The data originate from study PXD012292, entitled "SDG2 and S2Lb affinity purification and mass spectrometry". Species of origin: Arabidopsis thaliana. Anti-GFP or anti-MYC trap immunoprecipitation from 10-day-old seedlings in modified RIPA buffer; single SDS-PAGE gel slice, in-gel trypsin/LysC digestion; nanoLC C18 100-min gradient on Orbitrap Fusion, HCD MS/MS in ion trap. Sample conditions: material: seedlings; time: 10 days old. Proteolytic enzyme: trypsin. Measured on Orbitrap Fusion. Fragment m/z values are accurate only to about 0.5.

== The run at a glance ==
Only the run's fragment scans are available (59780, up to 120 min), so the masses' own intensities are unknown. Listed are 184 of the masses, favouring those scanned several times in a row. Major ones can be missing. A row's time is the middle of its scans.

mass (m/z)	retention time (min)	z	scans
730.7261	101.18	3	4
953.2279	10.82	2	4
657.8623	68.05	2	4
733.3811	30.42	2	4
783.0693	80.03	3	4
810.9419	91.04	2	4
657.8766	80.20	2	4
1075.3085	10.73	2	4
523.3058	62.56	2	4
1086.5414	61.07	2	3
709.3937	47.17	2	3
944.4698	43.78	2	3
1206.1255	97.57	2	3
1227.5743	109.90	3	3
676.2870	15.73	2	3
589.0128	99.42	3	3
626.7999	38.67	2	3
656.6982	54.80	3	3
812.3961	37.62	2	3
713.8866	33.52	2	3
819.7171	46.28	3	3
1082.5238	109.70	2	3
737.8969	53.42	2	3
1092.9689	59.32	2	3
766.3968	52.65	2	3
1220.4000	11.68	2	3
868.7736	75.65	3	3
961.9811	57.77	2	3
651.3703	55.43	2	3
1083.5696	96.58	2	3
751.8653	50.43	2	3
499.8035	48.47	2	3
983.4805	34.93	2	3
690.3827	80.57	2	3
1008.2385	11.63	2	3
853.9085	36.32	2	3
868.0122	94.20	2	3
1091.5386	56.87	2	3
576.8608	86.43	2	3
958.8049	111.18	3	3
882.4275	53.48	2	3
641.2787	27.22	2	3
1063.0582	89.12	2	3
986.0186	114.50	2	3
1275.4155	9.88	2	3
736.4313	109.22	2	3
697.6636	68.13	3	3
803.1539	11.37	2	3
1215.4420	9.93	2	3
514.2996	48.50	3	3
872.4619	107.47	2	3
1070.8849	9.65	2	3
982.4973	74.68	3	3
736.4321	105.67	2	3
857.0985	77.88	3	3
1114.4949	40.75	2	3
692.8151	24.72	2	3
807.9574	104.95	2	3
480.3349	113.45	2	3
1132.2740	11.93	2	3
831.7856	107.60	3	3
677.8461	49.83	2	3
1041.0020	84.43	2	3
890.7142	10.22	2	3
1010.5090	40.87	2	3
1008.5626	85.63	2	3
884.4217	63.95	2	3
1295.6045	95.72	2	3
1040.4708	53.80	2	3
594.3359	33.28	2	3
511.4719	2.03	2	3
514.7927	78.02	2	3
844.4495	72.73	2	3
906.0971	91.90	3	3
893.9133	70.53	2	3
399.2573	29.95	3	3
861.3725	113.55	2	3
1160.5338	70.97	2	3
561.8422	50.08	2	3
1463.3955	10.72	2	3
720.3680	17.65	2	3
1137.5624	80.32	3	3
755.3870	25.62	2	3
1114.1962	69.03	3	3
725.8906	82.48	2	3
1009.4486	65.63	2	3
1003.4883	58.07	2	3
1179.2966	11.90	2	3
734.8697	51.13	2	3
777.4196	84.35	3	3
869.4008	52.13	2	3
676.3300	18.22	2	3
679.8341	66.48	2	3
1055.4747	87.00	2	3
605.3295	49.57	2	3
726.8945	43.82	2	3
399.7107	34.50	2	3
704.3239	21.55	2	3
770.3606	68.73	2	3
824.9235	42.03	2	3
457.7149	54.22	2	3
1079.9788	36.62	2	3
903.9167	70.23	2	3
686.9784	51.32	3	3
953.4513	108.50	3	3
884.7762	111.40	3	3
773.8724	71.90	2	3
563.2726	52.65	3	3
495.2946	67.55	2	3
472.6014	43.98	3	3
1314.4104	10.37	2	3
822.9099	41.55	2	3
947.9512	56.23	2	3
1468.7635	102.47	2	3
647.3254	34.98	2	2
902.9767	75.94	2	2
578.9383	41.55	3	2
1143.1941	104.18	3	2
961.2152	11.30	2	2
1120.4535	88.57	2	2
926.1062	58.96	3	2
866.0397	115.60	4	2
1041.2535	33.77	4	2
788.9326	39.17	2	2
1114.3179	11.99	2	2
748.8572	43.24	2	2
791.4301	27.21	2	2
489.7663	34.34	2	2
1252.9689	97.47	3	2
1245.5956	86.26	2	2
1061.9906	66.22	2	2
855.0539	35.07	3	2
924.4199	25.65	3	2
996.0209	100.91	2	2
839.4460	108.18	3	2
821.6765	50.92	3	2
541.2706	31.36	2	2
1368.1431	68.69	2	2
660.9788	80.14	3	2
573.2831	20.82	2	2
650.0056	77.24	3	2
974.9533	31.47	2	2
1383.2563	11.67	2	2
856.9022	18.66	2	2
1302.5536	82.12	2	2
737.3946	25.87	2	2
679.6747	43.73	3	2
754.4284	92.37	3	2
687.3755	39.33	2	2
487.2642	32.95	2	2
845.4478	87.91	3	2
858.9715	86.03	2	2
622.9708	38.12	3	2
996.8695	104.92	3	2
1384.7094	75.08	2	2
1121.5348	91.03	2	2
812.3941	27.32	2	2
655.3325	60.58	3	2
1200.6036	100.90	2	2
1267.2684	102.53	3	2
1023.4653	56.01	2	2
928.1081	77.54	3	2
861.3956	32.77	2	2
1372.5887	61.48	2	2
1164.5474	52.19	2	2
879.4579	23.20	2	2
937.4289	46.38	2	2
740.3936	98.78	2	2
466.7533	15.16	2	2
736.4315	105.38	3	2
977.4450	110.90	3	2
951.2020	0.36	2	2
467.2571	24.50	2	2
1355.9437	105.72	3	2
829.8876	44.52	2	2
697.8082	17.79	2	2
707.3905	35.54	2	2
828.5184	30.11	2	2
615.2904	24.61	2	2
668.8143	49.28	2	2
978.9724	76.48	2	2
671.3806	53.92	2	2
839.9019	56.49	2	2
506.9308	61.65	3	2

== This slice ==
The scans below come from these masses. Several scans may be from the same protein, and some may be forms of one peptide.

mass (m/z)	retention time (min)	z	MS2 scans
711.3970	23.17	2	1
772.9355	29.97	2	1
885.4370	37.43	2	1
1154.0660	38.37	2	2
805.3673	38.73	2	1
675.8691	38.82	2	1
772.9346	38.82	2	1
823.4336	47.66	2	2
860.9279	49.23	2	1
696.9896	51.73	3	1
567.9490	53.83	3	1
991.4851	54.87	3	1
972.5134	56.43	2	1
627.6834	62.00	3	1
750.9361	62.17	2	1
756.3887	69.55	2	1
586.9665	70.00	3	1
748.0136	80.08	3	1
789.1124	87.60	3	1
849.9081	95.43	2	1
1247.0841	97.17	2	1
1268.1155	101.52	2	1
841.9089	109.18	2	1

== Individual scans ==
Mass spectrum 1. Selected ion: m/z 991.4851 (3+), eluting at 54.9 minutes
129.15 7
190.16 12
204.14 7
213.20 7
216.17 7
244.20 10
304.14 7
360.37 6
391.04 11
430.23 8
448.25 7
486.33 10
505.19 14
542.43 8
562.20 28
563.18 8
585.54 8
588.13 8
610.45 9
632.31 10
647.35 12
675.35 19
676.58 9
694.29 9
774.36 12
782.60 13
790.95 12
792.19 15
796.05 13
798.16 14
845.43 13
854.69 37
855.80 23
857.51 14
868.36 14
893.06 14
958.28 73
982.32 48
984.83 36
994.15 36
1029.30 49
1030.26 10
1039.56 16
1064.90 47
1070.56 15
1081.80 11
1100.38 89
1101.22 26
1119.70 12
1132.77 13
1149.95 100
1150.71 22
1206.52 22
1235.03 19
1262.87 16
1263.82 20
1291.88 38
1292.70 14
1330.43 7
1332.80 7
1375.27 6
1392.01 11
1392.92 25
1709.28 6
Peptide: (ac)-M(ox)NSGGGIVAAAAPSSGGGNVEWHVRPPNPK (confidence 90%)
From: Peptidyl-prolyl cis-trans isomerase CYP22 (CYP22, Q9ZVJ4)
Ions assigned:
244.20  y(2)
958.28  y(18)^2
1029.30  y(20)^2
1064.90  y(21)^2
1100.38  y(22)^2
1149.95  y(23)^2
1206.52  y(24)^2
1235.03  y(25)^2
1291.88  y(27)^2
1392.01  y(29)^2
190.16  b(1)
304.14  b(2)
391.04  b(3)
448.25  b(4)
505.19  b(5)
562.20  b(6)
675.35  b(7)
774.36  b(8)
845.43  b(9)
694.29  b(16)^2
129.15  y(1)-H2O
430.23  b(4)-H2O
647.35  a(7)
563.18  b(6) iso1

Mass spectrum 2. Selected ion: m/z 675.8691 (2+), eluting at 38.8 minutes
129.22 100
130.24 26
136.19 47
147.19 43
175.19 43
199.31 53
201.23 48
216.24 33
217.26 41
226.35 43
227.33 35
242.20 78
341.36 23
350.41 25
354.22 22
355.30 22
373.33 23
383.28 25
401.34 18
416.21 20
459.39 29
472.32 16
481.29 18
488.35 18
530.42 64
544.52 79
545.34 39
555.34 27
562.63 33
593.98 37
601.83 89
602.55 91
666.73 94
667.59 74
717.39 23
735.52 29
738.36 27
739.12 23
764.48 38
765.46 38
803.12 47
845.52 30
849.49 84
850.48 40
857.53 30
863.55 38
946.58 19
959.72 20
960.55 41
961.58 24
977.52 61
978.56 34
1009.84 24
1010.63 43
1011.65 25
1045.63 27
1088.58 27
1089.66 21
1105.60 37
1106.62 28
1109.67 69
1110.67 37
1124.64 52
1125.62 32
Peptide: IQVM(ox)VTTGGTSLK (confidence 99%)
From: DEAD-box ATP-dependent RNA helicase 8 (RH8, Q8RXK6)
Ions assigned:
147.19  y(1)
764.48  y(8)
863.55  y(9)
1010.63  y(10)
1109.67  y(11)
555.34  y(11)^2
242.20  b(2)
341.36  b(3)
488.35  b(4)
129.22  y(1)-H2O
845.52  y(9)-H2O
666.73  precursor-H2O^2
1011.65  y(10) iso1
1110.67  y(11) iso1

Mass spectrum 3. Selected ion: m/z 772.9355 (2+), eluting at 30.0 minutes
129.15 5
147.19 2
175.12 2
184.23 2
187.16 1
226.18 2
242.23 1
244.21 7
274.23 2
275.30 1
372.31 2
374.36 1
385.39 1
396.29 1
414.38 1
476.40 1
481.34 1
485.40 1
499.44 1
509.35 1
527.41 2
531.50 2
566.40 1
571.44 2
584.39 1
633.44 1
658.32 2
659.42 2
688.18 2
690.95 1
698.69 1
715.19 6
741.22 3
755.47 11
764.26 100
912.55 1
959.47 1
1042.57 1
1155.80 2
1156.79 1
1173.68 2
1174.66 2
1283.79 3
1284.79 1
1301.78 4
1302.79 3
Peptide: EGGQIRVFLQRNK (confidence 98%)
From: Phorbol-ester/DAG-type domain-containing protein (AN1_LOCUS7314, A0A654ESY4)
Ions assigned:
1173.68  y(9)
1301.78  y(10)
129.15  y(1)-H2O
1155.80  y(9)-H2O
1283.79  y(10)-H2O
764.26  precursor-H2O^2
1174.66  y(9) iso1
1302.79  y(10) iso1

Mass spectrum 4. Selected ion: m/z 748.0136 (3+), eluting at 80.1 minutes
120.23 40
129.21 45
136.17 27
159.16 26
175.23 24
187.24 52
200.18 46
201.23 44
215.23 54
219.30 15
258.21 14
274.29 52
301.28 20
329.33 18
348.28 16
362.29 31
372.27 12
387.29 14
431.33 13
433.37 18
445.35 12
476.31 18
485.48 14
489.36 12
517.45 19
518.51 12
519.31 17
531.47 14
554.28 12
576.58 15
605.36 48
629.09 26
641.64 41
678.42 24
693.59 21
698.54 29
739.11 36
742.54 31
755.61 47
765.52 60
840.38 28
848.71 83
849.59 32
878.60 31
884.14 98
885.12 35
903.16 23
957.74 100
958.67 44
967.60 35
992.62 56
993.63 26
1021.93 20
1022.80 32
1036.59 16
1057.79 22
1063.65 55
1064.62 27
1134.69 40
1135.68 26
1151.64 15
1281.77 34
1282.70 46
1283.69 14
Peptide: GAAEFAWNIMDFKEDQDVR (confidence 99%)
From: Outer envelope pore protein 21B, chloroplastic (OEP21B, Q9FPG2)
Ions assigned:
175.23  y(1)
274.29  y(2)
517.45  y(4)
445.35  y(7)^2
1036.59  y(8)
1151.64  y(9)
576.58  y(9)^2
1282.70  y(10)
641.64  y(10)^2
698.54  y(11)^2
755.61  y(12)^2
848.71  y(13)^2
884.14  y(14)^2
957.74  y(15)^2
1021.93  y(16)^2
1057.79  y(17)^2
129.21  b(2)
200.18  b(3)
329.33  b(4)
476.31  b(5)
372.27  y(3)-NH3
301.28  a(4)
120.23  immonium F
159.16  immonium W
1283.69  y(10) iso1

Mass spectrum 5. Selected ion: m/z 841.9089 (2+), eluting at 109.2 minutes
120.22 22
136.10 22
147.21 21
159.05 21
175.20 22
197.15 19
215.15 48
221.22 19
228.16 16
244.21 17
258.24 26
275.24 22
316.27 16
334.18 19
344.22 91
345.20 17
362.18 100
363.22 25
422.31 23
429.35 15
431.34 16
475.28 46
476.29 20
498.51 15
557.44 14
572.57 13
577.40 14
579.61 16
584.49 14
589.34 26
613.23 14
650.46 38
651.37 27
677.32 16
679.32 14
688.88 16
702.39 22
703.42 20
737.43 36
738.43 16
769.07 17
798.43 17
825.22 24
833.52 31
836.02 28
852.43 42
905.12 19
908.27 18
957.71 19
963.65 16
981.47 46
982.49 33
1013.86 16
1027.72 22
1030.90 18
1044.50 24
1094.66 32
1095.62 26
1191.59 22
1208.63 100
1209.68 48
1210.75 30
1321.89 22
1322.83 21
Peptide: (ac)-ATFINLEDSPMFQK (confidence 99%)
From: ADP-ribosylation factor GTPase-activating protein AGD4 (AGD4, Q9SMX5)
Ions assigned:
147.21  y(1)
275.24  y(2)
422.31  y(3)
650.46  y(5)
737.43  y(6)
852.43  y(7)
981.47  y(8)
1094.66  y(9)
1208.63  y(10)
215.15  b(2)
362.18  b(3)
475.28  b(4)
589.34  b(5)
702.39  b(6)
258.24  y(2)-NH3
1191.59  y(10)-NH3
197.15  b(2)-H2O
344.22  b(3)-H2O
334.18  a(3)
120.22  immonium F
363.22  b(3) iso1
476.29  b(4) iso1
738.43  y(6) iso1
982.49  y(8) iso1
1095.62  y(9) iso1
1209.68  y(10) iso1

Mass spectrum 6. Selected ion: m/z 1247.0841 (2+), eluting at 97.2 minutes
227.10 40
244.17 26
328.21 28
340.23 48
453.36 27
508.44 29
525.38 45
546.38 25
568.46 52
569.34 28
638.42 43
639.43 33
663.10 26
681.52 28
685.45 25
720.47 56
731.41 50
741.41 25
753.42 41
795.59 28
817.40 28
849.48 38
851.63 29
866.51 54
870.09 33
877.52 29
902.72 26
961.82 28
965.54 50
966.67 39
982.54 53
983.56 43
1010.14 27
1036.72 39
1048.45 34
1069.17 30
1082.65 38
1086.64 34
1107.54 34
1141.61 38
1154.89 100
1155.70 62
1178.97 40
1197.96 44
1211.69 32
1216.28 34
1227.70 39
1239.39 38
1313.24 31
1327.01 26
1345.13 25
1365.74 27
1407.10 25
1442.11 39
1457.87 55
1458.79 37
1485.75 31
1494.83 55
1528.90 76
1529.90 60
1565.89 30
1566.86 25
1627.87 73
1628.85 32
Peptide: NAPELLDIVAC(cam)SEVFDSSGGGAER (confidence 90%)
From: Cytosolic Fe-S cluster assembly factor NBP35 (NBP35, Q8H1Q2)
Ions assigned:
546.38  y(6)
720.47  y(8)
982.54  y(10)
1457.87  y(14)
1528.90  y(15)
1627.87  y(16)
1154.89  y(22)^2
525.38  b(5)
638.42  b(6)
753.42  b(7)
866.51  b(8)
965.54  b(9)
1036.72  b(10)
817.40  y(9)-H2O
508.44  b(5)-NH3
849.48  b(8)-NH3
966.67  b(9) iso1
1458.79  y(14) iso1
1529.90  y(15) iso1
1628.85  y(16) iso1

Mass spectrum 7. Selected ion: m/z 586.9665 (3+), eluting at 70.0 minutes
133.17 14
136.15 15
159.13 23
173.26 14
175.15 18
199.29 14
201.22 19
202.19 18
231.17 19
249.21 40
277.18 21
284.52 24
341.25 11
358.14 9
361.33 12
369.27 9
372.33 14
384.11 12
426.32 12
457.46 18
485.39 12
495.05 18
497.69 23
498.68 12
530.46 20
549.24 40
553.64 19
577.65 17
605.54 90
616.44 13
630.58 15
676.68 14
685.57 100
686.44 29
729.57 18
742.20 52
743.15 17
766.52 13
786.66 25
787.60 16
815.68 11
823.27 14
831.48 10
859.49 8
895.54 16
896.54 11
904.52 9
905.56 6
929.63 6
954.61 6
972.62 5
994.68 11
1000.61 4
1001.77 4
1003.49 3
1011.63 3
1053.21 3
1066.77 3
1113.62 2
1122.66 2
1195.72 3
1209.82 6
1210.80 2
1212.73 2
Peptide: EFLC(cam)SQVEHVLLER (confidence 99%)
From: ADP-ribosylation factor GTPase-activating protein AGD4 (AGD4, Q9SMX5)
Ions assigned:
175.15  y(1)
530.46  y(4)
766.52  y(6)
895.54  y(7)
994.68  y(8)
1122.66  y(9)
1209.82  y(10)
605.54  y(10)^2
685.57  y(11)^2
457.46  y(11)^3
742.20  y(12)^2
495.05  y(12)^3
815.68  y(13)^2
277.18  b(2)
372.33  b(3)-H2O
1113.62  b(9)-NH3
1212.73  b(10)-NH3
249.21  a(2)
497.69  y(8)^2 or b(8)^2
896.54  y(7) iso1
1210.80  y(10) iso1

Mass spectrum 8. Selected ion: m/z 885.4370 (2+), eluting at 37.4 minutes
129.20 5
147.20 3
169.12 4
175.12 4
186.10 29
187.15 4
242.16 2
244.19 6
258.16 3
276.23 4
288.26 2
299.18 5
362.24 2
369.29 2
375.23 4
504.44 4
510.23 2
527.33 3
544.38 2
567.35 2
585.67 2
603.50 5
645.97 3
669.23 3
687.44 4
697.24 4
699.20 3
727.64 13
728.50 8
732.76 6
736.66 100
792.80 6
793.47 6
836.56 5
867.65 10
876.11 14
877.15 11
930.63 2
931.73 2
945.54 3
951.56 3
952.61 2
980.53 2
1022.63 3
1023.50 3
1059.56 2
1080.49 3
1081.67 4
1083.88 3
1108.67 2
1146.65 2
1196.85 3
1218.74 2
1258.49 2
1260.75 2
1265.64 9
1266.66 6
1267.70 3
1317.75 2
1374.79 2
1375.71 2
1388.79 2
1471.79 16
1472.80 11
Peptide: GQIPGGNSNGDAVVEVEK (confidence 99%)
From: DEAD-box ATP-dependent RNA helicase 8 (RH8, Q8RXK6)
Ions assigned:
147.20  y(1)
276.23  y(2)
375.23  y(3)
504.44  y(4)
603.50  y(5)
945.54  y(9)
1059.56  y(10)
1146.65  y(11)
1317.75  y(13)
1374.79  y(14)
1471.79  y(15)
736.66  y(15)^2
186.10  b(2)
299.18  b(3)
510.23  b(6)
1266.66  b(14)
129.20  y(1)-H2O
258.16  y(2)-H2O
727.64  y(15)-H2O^2
169.12  b(2)-NH3
980.53  b(11)-NH3
1267.70  b(14) iso1
1472.80  y(15) iso1

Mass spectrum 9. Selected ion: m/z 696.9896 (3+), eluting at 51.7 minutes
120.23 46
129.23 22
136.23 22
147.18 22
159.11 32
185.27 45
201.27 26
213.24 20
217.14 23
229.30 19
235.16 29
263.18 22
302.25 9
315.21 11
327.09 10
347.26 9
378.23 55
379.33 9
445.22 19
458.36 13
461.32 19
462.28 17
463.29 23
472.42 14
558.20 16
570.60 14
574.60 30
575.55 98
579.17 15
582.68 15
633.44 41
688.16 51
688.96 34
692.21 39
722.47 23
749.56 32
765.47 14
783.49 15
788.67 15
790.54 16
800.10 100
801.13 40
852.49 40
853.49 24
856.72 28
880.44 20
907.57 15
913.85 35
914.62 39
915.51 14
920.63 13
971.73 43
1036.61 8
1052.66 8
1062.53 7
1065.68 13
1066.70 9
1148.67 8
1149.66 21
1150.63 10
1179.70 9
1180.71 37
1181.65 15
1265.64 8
Peptide: FDDITDIDAYHHIDAAEK (confidence 98%)
From: ADP-ribosylation factor GTPase-activating protein AGD4 (AGD4, Q9SMX5)
Ions assigned:
147.18  y(1)
347.26  y(3)
783.49  y(7)
920.63  y(8)
692.21  y(12)^2
749.56  y(13)^2
800.10  y(14)^2
856.72  y(15)^2
913.85  y(16)^2
263.18  b(2)
378.23  b(3)
722.47  b(12)^2
558.20  b(14)^3
907.57  b(16)^2
765.47  y(7)-H2O
235.16  a(2)
971.73  y(17)^2 or b(17)^2
120.23  immonium F
136.23  immonium Y
379.33  b(3) iso1

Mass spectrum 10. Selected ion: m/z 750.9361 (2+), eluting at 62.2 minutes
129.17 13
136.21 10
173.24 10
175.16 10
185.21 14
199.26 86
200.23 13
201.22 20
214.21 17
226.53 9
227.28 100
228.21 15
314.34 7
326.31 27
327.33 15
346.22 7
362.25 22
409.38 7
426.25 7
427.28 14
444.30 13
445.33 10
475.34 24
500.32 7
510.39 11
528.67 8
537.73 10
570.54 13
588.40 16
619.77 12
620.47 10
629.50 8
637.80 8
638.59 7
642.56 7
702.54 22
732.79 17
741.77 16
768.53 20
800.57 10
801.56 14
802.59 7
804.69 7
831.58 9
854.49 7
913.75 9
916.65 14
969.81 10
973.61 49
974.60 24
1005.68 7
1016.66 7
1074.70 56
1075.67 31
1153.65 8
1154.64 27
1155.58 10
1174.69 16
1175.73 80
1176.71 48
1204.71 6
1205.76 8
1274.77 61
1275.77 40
Peptide: LIVTTGDVNIINTK (confidence 99%)
From: ADP-ribosylation factor GTPase-activating protein AGD4 (AGD4, Q9SMX5)
Ions assigned:
362.25  y(3)
475.34  y(4)
588.40  y(5)
702.54  y(6)
801.56  y(7)
916.65  y(8)
973.61  y(9)
1074.70  y(10)
1175.73  y(11)
1274.77  y(12)
637.80  y(12)^2
227.28  b(2)
326.31  b(3)
427.28  b(4)
129.17  y(1)-H2O
409.38  b(4)-H2O
510.39  b(5)-H2O
199.26  a(2)
500.32  a(5)
802.59  y(7) iso1
974.60  y(9) iso1
1075.67  y(10) iso1
1176.71  y(11) iso1
1275.77  y(12) iso1

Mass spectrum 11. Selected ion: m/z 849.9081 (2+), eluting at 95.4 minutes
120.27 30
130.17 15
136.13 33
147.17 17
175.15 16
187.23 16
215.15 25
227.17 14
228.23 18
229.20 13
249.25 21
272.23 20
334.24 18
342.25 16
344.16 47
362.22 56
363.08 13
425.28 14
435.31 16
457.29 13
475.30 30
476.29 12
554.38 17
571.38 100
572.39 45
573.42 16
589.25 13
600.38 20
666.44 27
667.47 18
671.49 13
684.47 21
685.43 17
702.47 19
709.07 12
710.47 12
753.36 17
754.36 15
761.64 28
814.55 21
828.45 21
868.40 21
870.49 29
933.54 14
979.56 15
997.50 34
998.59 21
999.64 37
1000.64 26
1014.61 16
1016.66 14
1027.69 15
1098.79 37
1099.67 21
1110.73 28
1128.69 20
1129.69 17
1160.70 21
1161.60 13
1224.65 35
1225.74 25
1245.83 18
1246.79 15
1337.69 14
Against scan 5, the neutral mass is about 16.00 Da heavier. Recurring here: scan 5's b(2), b(3), b(4), b(5), b(6) and y(1). Moved by the same mass: scan 5's y(5) to 666.44, y(6) to 753.36, y(7) to 868.40, y(8) to 997.50, y(10) to 1224.65.
Peptide: (ac)-ATFINLEDSPM(ox)FQK (confidence 99%)
From: ADP-ribosylation factor GTPase-activating protein AGD4 (AGD4, Q9SMX5)
Ions assigned:
147.17  y(1)
666.44  y(5)
753.36  y(6)
868.40  y(7)
997.50  y(8)
1224.65  y(10)
1337.69  y(11)
215.15  b(2)
362.22  b(3)
475.30  b(4)
589.25  b(5)
702.47  b(6)
130.17  y(1)-NH3
344.16  b(3)-H2O
457.29  b(4)-H2O
571.38  b(5)-H2O
684.47  b(6)-H2O
187.23  a(2)
334.24  a(3)
120.27  immonium F
363.08  b(3) iso1
476.29  b(4) iso1
572.39  b(5)-H2O iso1
998.59  y(8) iso1
1225.74  y(10) iso1

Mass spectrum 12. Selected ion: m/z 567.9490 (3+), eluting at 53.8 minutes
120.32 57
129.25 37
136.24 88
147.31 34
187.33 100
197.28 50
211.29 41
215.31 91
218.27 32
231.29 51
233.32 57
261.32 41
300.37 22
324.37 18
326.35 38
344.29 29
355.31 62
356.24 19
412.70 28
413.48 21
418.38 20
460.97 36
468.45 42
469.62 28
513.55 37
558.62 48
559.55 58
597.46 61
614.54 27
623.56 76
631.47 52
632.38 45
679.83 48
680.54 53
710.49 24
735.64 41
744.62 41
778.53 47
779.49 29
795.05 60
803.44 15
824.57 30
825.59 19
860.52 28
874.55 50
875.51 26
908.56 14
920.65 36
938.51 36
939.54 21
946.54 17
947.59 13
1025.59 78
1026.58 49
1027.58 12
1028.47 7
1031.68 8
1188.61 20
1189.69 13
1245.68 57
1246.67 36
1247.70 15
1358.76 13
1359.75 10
Peptide: ITELGYSC(cam)FYIHAK (confidence 99%)
From: DEAD-box ATP-dependent RNA helicase 8 (RH8, Q8RXK6) (or a close relative)
Ions assigned:
147.31  y(1)
218.27  y(2)
355.31  y(3)
468.45  y(4)
631.47  y(5)
778.53  y(6)
938.51  y(7)
1025.59  y(8)
513.55  y(8)^2
1188.61  y(9)
1245.68  y(10)
623.56  y(10)^2
1358.76  y(11)
679.83  y(11)^2
744.62  y(12)^2
795.05  y(13)^2
215.31  b(2)
344.29  b(3)
129.25  y(1)-H2O
187.33  a(2)
614.54  y(10)-H2O^2 or y(5)-NH3
120.32  immonium F
136.24  immonium Y
356.24  y(3) iso1
779.49  y(6) iso1
939.54  y(7) iso1
1026.58  y(8) iso1
1189.69  y(9) iso1
1246.67  y(10) iso1
1359.75  y(11) iso1

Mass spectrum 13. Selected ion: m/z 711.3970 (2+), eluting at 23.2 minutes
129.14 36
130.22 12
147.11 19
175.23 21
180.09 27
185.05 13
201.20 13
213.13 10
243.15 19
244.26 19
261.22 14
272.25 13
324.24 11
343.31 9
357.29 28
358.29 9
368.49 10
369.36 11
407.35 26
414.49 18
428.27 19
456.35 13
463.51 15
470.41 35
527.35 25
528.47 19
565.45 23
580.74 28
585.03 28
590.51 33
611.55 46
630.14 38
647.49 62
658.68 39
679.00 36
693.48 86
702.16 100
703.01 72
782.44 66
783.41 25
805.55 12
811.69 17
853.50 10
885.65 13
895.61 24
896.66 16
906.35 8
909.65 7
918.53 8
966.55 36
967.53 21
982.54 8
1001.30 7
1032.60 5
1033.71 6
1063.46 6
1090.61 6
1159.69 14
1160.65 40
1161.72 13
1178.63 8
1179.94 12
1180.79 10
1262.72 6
Peptide: IENVAIGPNNRPK (confidence 99%)
From: Peptidyl-prolyl cis-trans isomerase CYP22 (CYP22, Q9ZVJ4)
Ions assigned:
147.11  y(1)
244.26  y(2)
782.44  y(7)
895.61  y(8)
966.55  y(9)
590.51  y(11)^2
243.15  b(2)
357.29  b(3)
456.35  b(4)
527.35  b(5)
1178.63  b(11)
129.14  y(1)-H2O
1160.65  b(11)-H2O
428.27  a(4)
702.16  precursor-H2O^2
358.29  b(3) iso1
783.41  y(7) iso1
896.66  y(8) iso1
967.53  y(9) iso1
1161.72  b(11)-H2O iso1

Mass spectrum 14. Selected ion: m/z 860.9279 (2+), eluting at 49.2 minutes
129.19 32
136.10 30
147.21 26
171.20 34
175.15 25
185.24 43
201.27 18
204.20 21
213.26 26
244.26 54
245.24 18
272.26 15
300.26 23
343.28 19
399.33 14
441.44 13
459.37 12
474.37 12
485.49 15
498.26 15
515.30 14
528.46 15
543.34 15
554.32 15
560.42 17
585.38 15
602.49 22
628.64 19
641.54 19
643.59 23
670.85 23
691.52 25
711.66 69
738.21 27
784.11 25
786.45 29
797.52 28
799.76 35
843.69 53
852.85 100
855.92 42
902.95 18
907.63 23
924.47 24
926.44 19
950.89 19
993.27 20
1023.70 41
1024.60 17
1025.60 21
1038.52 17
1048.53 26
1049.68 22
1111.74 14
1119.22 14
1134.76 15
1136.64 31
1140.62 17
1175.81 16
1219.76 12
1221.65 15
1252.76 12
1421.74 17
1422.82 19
Peptide: VAEPSTIVDM(ox)TGPYPK (confidence 90%)
From: Threonylcarbamoyl-AMP synthase (At3g01920, A0A1I9LM38)
Ions assigned:
147.21  y(1)
244.26  y(2)
924.47  y(8)
1023.70  y(9)
1136.64  y(10)
1421.74  y(13)
711.66  y(13)^2
171.20  b(2)
300.26  b(3)
585.38  b(6)
797.52  b(8)
129.19  y(1)-H2O
543.34  y(5)-H2O
272.26  a(3)
852.85  precursor-NH3^2
136.10  immonium Y
1024.60  y(9) iso1

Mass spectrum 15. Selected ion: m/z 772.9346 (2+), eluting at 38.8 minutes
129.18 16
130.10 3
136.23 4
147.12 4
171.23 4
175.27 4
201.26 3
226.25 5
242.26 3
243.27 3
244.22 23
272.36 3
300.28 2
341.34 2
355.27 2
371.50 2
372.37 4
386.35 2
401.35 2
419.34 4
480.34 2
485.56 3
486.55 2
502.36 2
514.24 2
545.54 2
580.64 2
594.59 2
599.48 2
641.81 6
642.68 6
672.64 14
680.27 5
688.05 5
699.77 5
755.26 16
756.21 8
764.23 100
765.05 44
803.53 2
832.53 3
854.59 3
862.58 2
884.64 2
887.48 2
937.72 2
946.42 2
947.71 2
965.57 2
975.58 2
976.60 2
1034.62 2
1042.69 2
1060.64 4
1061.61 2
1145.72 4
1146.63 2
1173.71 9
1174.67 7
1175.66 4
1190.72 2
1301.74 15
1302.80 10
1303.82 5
Peptide: EGGQIRVFLQRNK (confidence 99%)
From: Phorbol-ester/DAG-type domain-containing protein (AN1_LOCUS7314, A0A654ESY4)
Ions assigned:
147.12  y(1)
1060.64  y(8)
1173.71  y(9)
1301.74  y(10)
129.18  y(1)-H2O
1042.69  y(8)-H2O
355.27  b(4)-NH3
244.22  b(3) or y(2)-NH3
764.23  precursor-H2O^2
1061.61  y(8) iso1
1174.67  y(9) iso1
1302.80  y(10) iso1

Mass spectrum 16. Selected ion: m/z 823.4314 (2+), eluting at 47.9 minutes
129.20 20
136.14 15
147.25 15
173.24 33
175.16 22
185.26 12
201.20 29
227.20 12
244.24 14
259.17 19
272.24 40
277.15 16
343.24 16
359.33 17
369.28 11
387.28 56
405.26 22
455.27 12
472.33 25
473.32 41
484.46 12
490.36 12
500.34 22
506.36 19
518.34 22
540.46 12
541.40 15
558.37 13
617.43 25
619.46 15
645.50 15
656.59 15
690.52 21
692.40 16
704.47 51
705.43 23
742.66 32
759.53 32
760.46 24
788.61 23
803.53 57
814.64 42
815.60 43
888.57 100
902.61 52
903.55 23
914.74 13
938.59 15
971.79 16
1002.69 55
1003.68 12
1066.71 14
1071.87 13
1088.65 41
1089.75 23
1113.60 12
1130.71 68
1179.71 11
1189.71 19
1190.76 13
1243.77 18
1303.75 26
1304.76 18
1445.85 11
Peptide: SIAANTWVVSGSPQTK (confidence 99%)
From: Basic transcription factor 3 (BTF3, Q9SMW7)
Ions assigned:
147.25  y(1)
473.32  y(4)
617.43  y(6)
704.47  y(7)
803.53  y(8)
902.61  y(9)
1088.65  y(10)
1189.71  y(11)
1303.75  y(12)
1445.85  y(14)
201.20  b(2)
272.24  b(3)
343.24  b(4)
558.37  b(6)
129.20  y(1)-H2O
359.33  y(3)-NH3
455.27  y(4)-H2O
540.46  b(6)-H2O
541.40  b(6)-NH3
173.24  a(2)
244.24  a(3)
814.64  precursor-H2O^2
705.43  y(7) iso1
903.55  y(9) iso1
1089.75  y(10) iso1
1190.76  y(11) iso1
1304.76  y(12) iso1

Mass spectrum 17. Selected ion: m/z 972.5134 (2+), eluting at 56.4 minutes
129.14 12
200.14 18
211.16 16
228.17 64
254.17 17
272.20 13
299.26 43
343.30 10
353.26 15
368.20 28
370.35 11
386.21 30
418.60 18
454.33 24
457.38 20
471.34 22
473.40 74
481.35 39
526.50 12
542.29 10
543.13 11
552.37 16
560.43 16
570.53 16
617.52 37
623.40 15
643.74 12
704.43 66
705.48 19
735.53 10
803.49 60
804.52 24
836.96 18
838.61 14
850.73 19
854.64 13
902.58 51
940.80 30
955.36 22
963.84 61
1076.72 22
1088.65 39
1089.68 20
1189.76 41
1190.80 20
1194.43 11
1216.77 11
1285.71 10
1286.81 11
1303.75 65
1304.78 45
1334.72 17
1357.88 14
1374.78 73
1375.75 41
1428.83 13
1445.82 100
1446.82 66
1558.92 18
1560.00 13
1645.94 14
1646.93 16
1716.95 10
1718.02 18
Compared with scan 16, the neutral mass is about 298.16 Da heavier. The peaks in common include scan 16's y(6), y(7), y(8), y(9), y(10), y(11), y(12) and y(14). Shifted by that mass: that scan's b(3) to 570.53 (b(6) here).
Peptide: VQASIAANTWVVSGSPQTK (confidence 99%)
From: Basic transcription factor 3 (BTF3, Q9SMW7)
Ions assigned:
473.40  y(4)
560.43  y(5)
617.52  y(6)
704.43  y(7)
803.49  y(8)
902.58  y(9)
1088.65  y(10)
1189.76  y(11)
1303.75  y(12)
1374.78  y(13)
1445.82  y(14)
1558.92  y(15)
1645.94  y(16)
1716.95  y(17)
228.17  b(2)
299.26  b(3)
386.21  b(4)
570.53  b(6)
129.14  y(1)-H2O
1285.71  y(12)-H2O
1286.81  y(12)-NH3
1428.83  y(14)-NH3
211.16  b(2)-NH3
368.20  b(4)-H2O
481.35  b(5)-H2O
552.37  b(6)-H2O
623.40  b(7)-H2O
838.61  b(9)-H2O
200.14  a(2)
471.34  a(5)
542.29  y(5)-H2O or a(6)
963.84  precursor-H2O^2
705.48  y(7) iso1
804.52  y(8) iso1
1089.68  y(10) iso1
1190.80  y(11) iso1
1304.78  y(12) iso1
1375.75  y(13) iso1
1446.82  y(14) iso1
1560.00  y(15) iso1
1646.93  y(16) iso1

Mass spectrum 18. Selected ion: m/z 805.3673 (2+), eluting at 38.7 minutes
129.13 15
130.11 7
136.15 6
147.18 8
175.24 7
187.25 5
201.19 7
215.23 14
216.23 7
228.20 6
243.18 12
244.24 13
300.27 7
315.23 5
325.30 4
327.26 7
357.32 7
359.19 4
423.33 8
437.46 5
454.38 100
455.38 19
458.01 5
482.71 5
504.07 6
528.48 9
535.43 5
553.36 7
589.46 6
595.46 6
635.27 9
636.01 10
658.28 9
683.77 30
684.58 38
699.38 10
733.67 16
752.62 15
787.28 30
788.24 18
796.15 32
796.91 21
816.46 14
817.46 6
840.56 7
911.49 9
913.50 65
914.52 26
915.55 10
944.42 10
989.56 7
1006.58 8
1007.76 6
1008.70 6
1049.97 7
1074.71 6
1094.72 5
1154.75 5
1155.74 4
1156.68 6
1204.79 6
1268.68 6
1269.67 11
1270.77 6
Peptide: ELVNNEAM(ox)AANFDR (confidence 99%)
From: Replication factor C subunit 1 (RFC1, Q9C587)
Ions assigned:
175.24  y(1)
840.56  y(7)
911.49  y(8)
1268.68  y(11)
684.58  y(12)^2
243.18  b(2)
699.38  b(6)
553.36  b(5)-NH3
215.23  a(2)
796.15  precursor-H2O^2

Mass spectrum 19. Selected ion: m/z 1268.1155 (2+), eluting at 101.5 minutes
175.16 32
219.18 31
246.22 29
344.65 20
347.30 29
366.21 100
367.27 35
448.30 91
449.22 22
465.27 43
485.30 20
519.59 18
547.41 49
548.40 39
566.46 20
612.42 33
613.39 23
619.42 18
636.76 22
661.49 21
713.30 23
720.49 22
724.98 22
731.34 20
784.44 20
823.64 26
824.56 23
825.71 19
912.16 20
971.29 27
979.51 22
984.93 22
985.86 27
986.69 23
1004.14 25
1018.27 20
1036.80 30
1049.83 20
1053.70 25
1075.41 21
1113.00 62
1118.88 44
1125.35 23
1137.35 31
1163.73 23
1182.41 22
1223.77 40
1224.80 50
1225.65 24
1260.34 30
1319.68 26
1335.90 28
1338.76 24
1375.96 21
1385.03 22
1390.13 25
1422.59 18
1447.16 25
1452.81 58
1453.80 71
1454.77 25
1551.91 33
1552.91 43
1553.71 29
Peptide: AFFVFGDSLVDNGNNDYLVTTAR (confidence 99%)
From: GDSL esterase/lipase LTL1 (LTL1, Q9M8Y5)
Ions assigned:
175.16  y(1)
246.22  y(2)
347.30  y(3)
448.30  y(4)
547.41  y(5)
823.64  y(7)
1223.77  y(11)
1452.81  y(13)
1551.91  y(14)
219.18  b(2)
366.21  b(3)
465.27  b(4)
612.42  b(5)
784.44  b(7)
1319.68  y(12)-H2O
367.27  b(3) iso1
449.22  y(4) iso1

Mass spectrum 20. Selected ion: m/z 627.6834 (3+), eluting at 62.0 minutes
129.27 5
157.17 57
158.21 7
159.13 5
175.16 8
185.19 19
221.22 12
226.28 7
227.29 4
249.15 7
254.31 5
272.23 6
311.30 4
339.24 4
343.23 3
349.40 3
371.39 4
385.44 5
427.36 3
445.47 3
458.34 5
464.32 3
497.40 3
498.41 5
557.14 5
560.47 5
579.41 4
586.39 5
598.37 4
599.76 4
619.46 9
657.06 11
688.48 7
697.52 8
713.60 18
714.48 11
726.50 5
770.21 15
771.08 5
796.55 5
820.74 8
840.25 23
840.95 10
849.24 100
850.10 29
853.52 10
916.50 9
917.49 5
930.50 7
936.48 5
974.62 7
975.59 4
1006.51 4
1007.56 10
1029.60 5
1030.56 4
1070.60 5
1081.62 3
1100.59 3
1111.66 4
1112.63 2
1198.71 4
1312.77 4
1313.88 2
Peptide: AIGTLLNSHFLQQSPVR (confidence 99%)
From: ADP-ribosylation factor GTPase-activating protein AGD4 (AGD4, Q9SMX5)
Ions assigned:
175.16  y(1)
458.34  y(4)
586.39  y(5)
714.48  y(6)
974.62  y(8)
1111.66  y(9)
1198.71  y(10)
1312.77  y(11)
657.06  y(11)^2
713.60  y(12)^2
770.21  y(13)^2
820.74  y(14)^2
849.24  y(15)^2
185.19  b(2)
343.23  b(4)
840.25  y(15)-H2O^2
157.17  a(2) or y(1)-H2O
975.59  y(8) iso1
1112.63  y(9) iso1
1313.88  y(11) iso1

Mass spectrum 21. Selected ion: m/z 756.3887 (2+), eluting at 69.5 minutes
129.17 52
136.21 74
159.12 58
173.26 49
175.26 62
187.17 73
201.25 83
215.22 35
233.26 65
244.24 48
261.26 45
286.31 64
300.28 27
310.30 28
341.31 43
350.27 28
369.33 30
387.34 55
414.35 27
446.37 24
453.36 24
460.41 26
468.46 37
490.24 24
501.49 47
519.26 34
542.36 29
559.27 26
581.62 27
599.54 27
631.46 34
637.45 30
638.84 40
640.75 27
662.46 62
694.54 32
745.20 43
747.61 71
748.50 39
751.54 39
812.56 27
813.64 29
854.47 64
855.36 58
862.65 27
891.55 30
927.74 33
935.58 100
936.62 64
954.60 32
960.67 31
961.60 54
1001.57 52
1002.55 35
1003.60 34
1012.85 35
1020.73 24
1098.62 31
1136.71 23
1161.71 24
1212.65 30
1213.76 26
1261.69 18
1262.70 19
Peptide: SLVNYC(cam)LPLNYR (confidence 80%)
From: Replication factor C subunit 1 (RFC1, Q9C587), if the peptide is right
Ions assigned:
175.26  y(1)
662.46  y(5)
935.58  y(7)
468.46  y(7)^2
1098.62  y(8)
1212.65  y(9)
201.25  b(2)
300.28  b(3)
414.35  b(4)
559.27  b(5)-H2O
173.26  a(2)
747.61  precursor-H2O^2
136.21  immonium Y
936.62  y(7) iso1
1213.76  y(9) iso1

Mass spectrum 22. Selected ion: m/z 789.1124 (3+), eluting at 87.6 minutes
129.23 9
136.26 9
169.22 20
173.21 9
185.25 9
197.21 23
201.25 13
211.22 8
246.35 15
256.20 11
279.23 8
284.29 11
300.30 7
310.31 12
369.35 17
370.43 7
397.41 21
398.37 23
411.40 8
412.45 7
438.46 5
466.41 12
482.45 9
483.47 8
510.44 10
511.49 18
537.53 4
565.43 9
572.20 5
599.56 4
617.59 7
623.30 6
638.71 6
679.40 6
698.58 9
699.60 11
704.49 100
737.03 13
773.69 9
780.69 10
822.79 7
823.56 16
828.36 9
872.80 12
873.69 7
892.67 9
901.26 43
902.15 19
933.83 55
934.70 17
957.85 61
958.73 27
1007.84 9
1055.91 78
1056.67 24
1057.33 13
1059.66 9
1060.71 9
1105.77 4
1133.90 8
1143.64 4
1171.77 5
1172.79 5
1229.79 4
Peptide: VGVPVLGVVENMSGLSQPLKDVK (confidence 90%)
From: Cytosolic Fe-S cluster assembly factor NBP35 (NBP35, Q8H1Q2)
Ions assigned:
246.35  y(2)
699.60  y(6)
1171.77  y(11)
773.69  y(14)^2
822.79  y(15)^2
872.80  y(16)^2
901.26  y(17)^2
957.85  y(18)^2
638.71  y(18)^3
1055.91  y(20)^2
704.49  y(20)^3
1133.90  y(22)^2
256.20  b(3)
565.43  b(6)

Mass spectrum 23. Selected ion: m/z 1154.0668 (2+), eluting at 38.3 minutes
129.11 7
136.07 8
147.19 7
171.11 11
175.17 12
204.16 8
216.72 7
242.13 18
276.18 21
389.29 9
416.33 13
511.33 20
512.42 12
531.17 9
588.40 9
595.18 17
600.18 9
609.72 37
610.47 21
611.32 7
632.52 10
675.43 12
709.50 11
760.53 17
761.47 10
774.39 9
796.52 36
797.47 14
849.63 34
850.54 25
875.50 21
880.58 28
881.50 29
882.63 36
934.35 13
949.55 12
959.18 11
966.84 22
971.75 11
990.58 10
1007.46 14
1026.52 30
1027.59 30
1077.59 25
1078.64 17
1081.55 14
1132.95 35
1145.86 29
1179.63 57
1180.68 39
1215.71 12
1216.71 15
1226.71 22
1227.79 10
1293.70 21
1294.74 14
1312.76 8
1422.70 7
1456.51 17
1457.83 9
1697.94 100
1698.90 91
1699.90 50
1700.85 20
Peptide: YLDKDNSSSAPANAVVSGDQIR (confidence 90%)
From: ADP-ribosylation factor GTPase-activating protein AGD4 (AGD4, Q9SMX5)
Ions assigned:
175.17  y(1)
416.33  y(3)
531.17  y(4)
588.40  y(5)
675.43  y(6)
774.39  y(7)
1226.71  y(12)
1081.55  b(10)
1145.86  precursor-NH3^2
1227.79  y(12) iso1

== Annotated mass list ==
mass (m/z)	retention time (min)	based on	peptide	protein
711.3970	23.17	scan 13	IENVAIGPNNRPK	CYP22
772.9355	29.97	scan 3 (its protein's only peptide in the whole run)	EGGQIRVFLQRNK	Phorbol-ester/DAG-type domain-containing protein (A0A654ESY4) (rests on one peptide)
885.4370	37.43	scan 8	GQIPGGNSNGDAVVEVEK	RH8
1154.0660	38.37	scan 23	YLDKDNSSSAPANAVVSGDQIR	AGD4
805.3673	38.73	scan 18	ELVNNEAM(ox)AANFDR	RFC1
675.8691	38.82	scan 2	IQVM(ox)VTTGGTSLK	RH8
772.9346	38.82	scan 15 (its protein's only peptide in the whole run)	EGGQIRVFLQRNK	Phorbol-ester/DAG-type domain-containing protein (A0A654ESY4) (rests on one peptide)
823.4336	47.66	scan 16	SIAANTWVVSGSPQTK	BTF3
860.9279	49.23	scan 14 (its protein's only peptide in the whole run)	VAEPSTIVDM(ox)TGPYPK	Threonylcarbamoyl-AMP synthase (A0A1I9LM38) (rests on one peptide)
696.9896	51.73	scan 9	FDDITDIDAYHHIDAAEK	AGD4
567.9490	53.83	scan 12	ITELGYSC(cam)FYIHAK	RH8 (or a close relative)
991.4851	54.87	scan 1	(ac)-M(ox)NSGGGIVAAAAPSSGGGNVEWHVRPPNPK	CYP22
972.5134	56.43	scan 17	VQASIAANTWVVSGSPQTK	BTF3
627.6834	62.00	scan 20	AIGTLLNSHFLQQSPVR	AGD4
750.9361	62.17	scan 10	LIVTTGDVNIINTK	AGD4
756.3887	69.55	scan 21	SLVNYC(cam)LPLNYR (uncertain)	RFC1, if the peptide is right
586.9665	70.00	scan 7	EFLC(cam)SQVEHVLLER	AGD4
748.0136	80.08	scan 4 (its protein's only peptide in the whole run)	GAAEFAWNIMDFKEDQDVR	OEP21B (rests on one peptide)
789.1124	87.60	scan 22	VGVPVLGVVENMSGLSQPLKDVK	NBP35
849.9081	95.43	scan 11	(ac)-ATFINLEDSPM(ox)FQK	AGD4
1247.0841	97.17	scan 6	NAPELLDIVAC(cam)SEVFDSSGGGAER	NBP35
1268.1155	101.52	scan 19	AFFVFGDSLVDNGNNDYLVTTAR	LTL1
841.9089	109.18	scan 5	(ac)-ATFINLEDSPMFQK	AGD4

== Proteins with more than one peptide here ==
- Scans 1 and 13: 2 peptides of Peptidyl-prolyl cis-trans isomerase CYP22 (CYP22, Q9ZVJ4). These scans cover residues 1-30 and 176-188 of its 199 residues.
- Scans 2, 8 and 12: 3 peptides of DEAD-box ATP-dependent RNA helicase 8 (RH8, Q8RXK6). These scans cover residues 76-93, 228-240 and 388-401 of its 505 residues. 1 of the peptides could also come from a close relative.
- Scans 5, 7, 9, 10, 11, 20 and 23: 6 peptides of ADP-ribosylation factor GTPase-activating protein AGD4 (AGD4, Q9SMX5). These scans cover residues 2-15, 94-107, 419-457 and 626-657 of its 775 residues.
- Scans 6 and 22: 2 peptides of Cytosolic Fe-S cluster assembly factor NBP35 (NBP35, Q8H1Q2). These scans cover residues 223-245 and 270-293 of its 350 residues.
- Scans 16 and 17: 2 peptides of Basic transcription factor 3 (BTF3, Q9SMW7). These scans cover residues 73-91 of its 165 residues.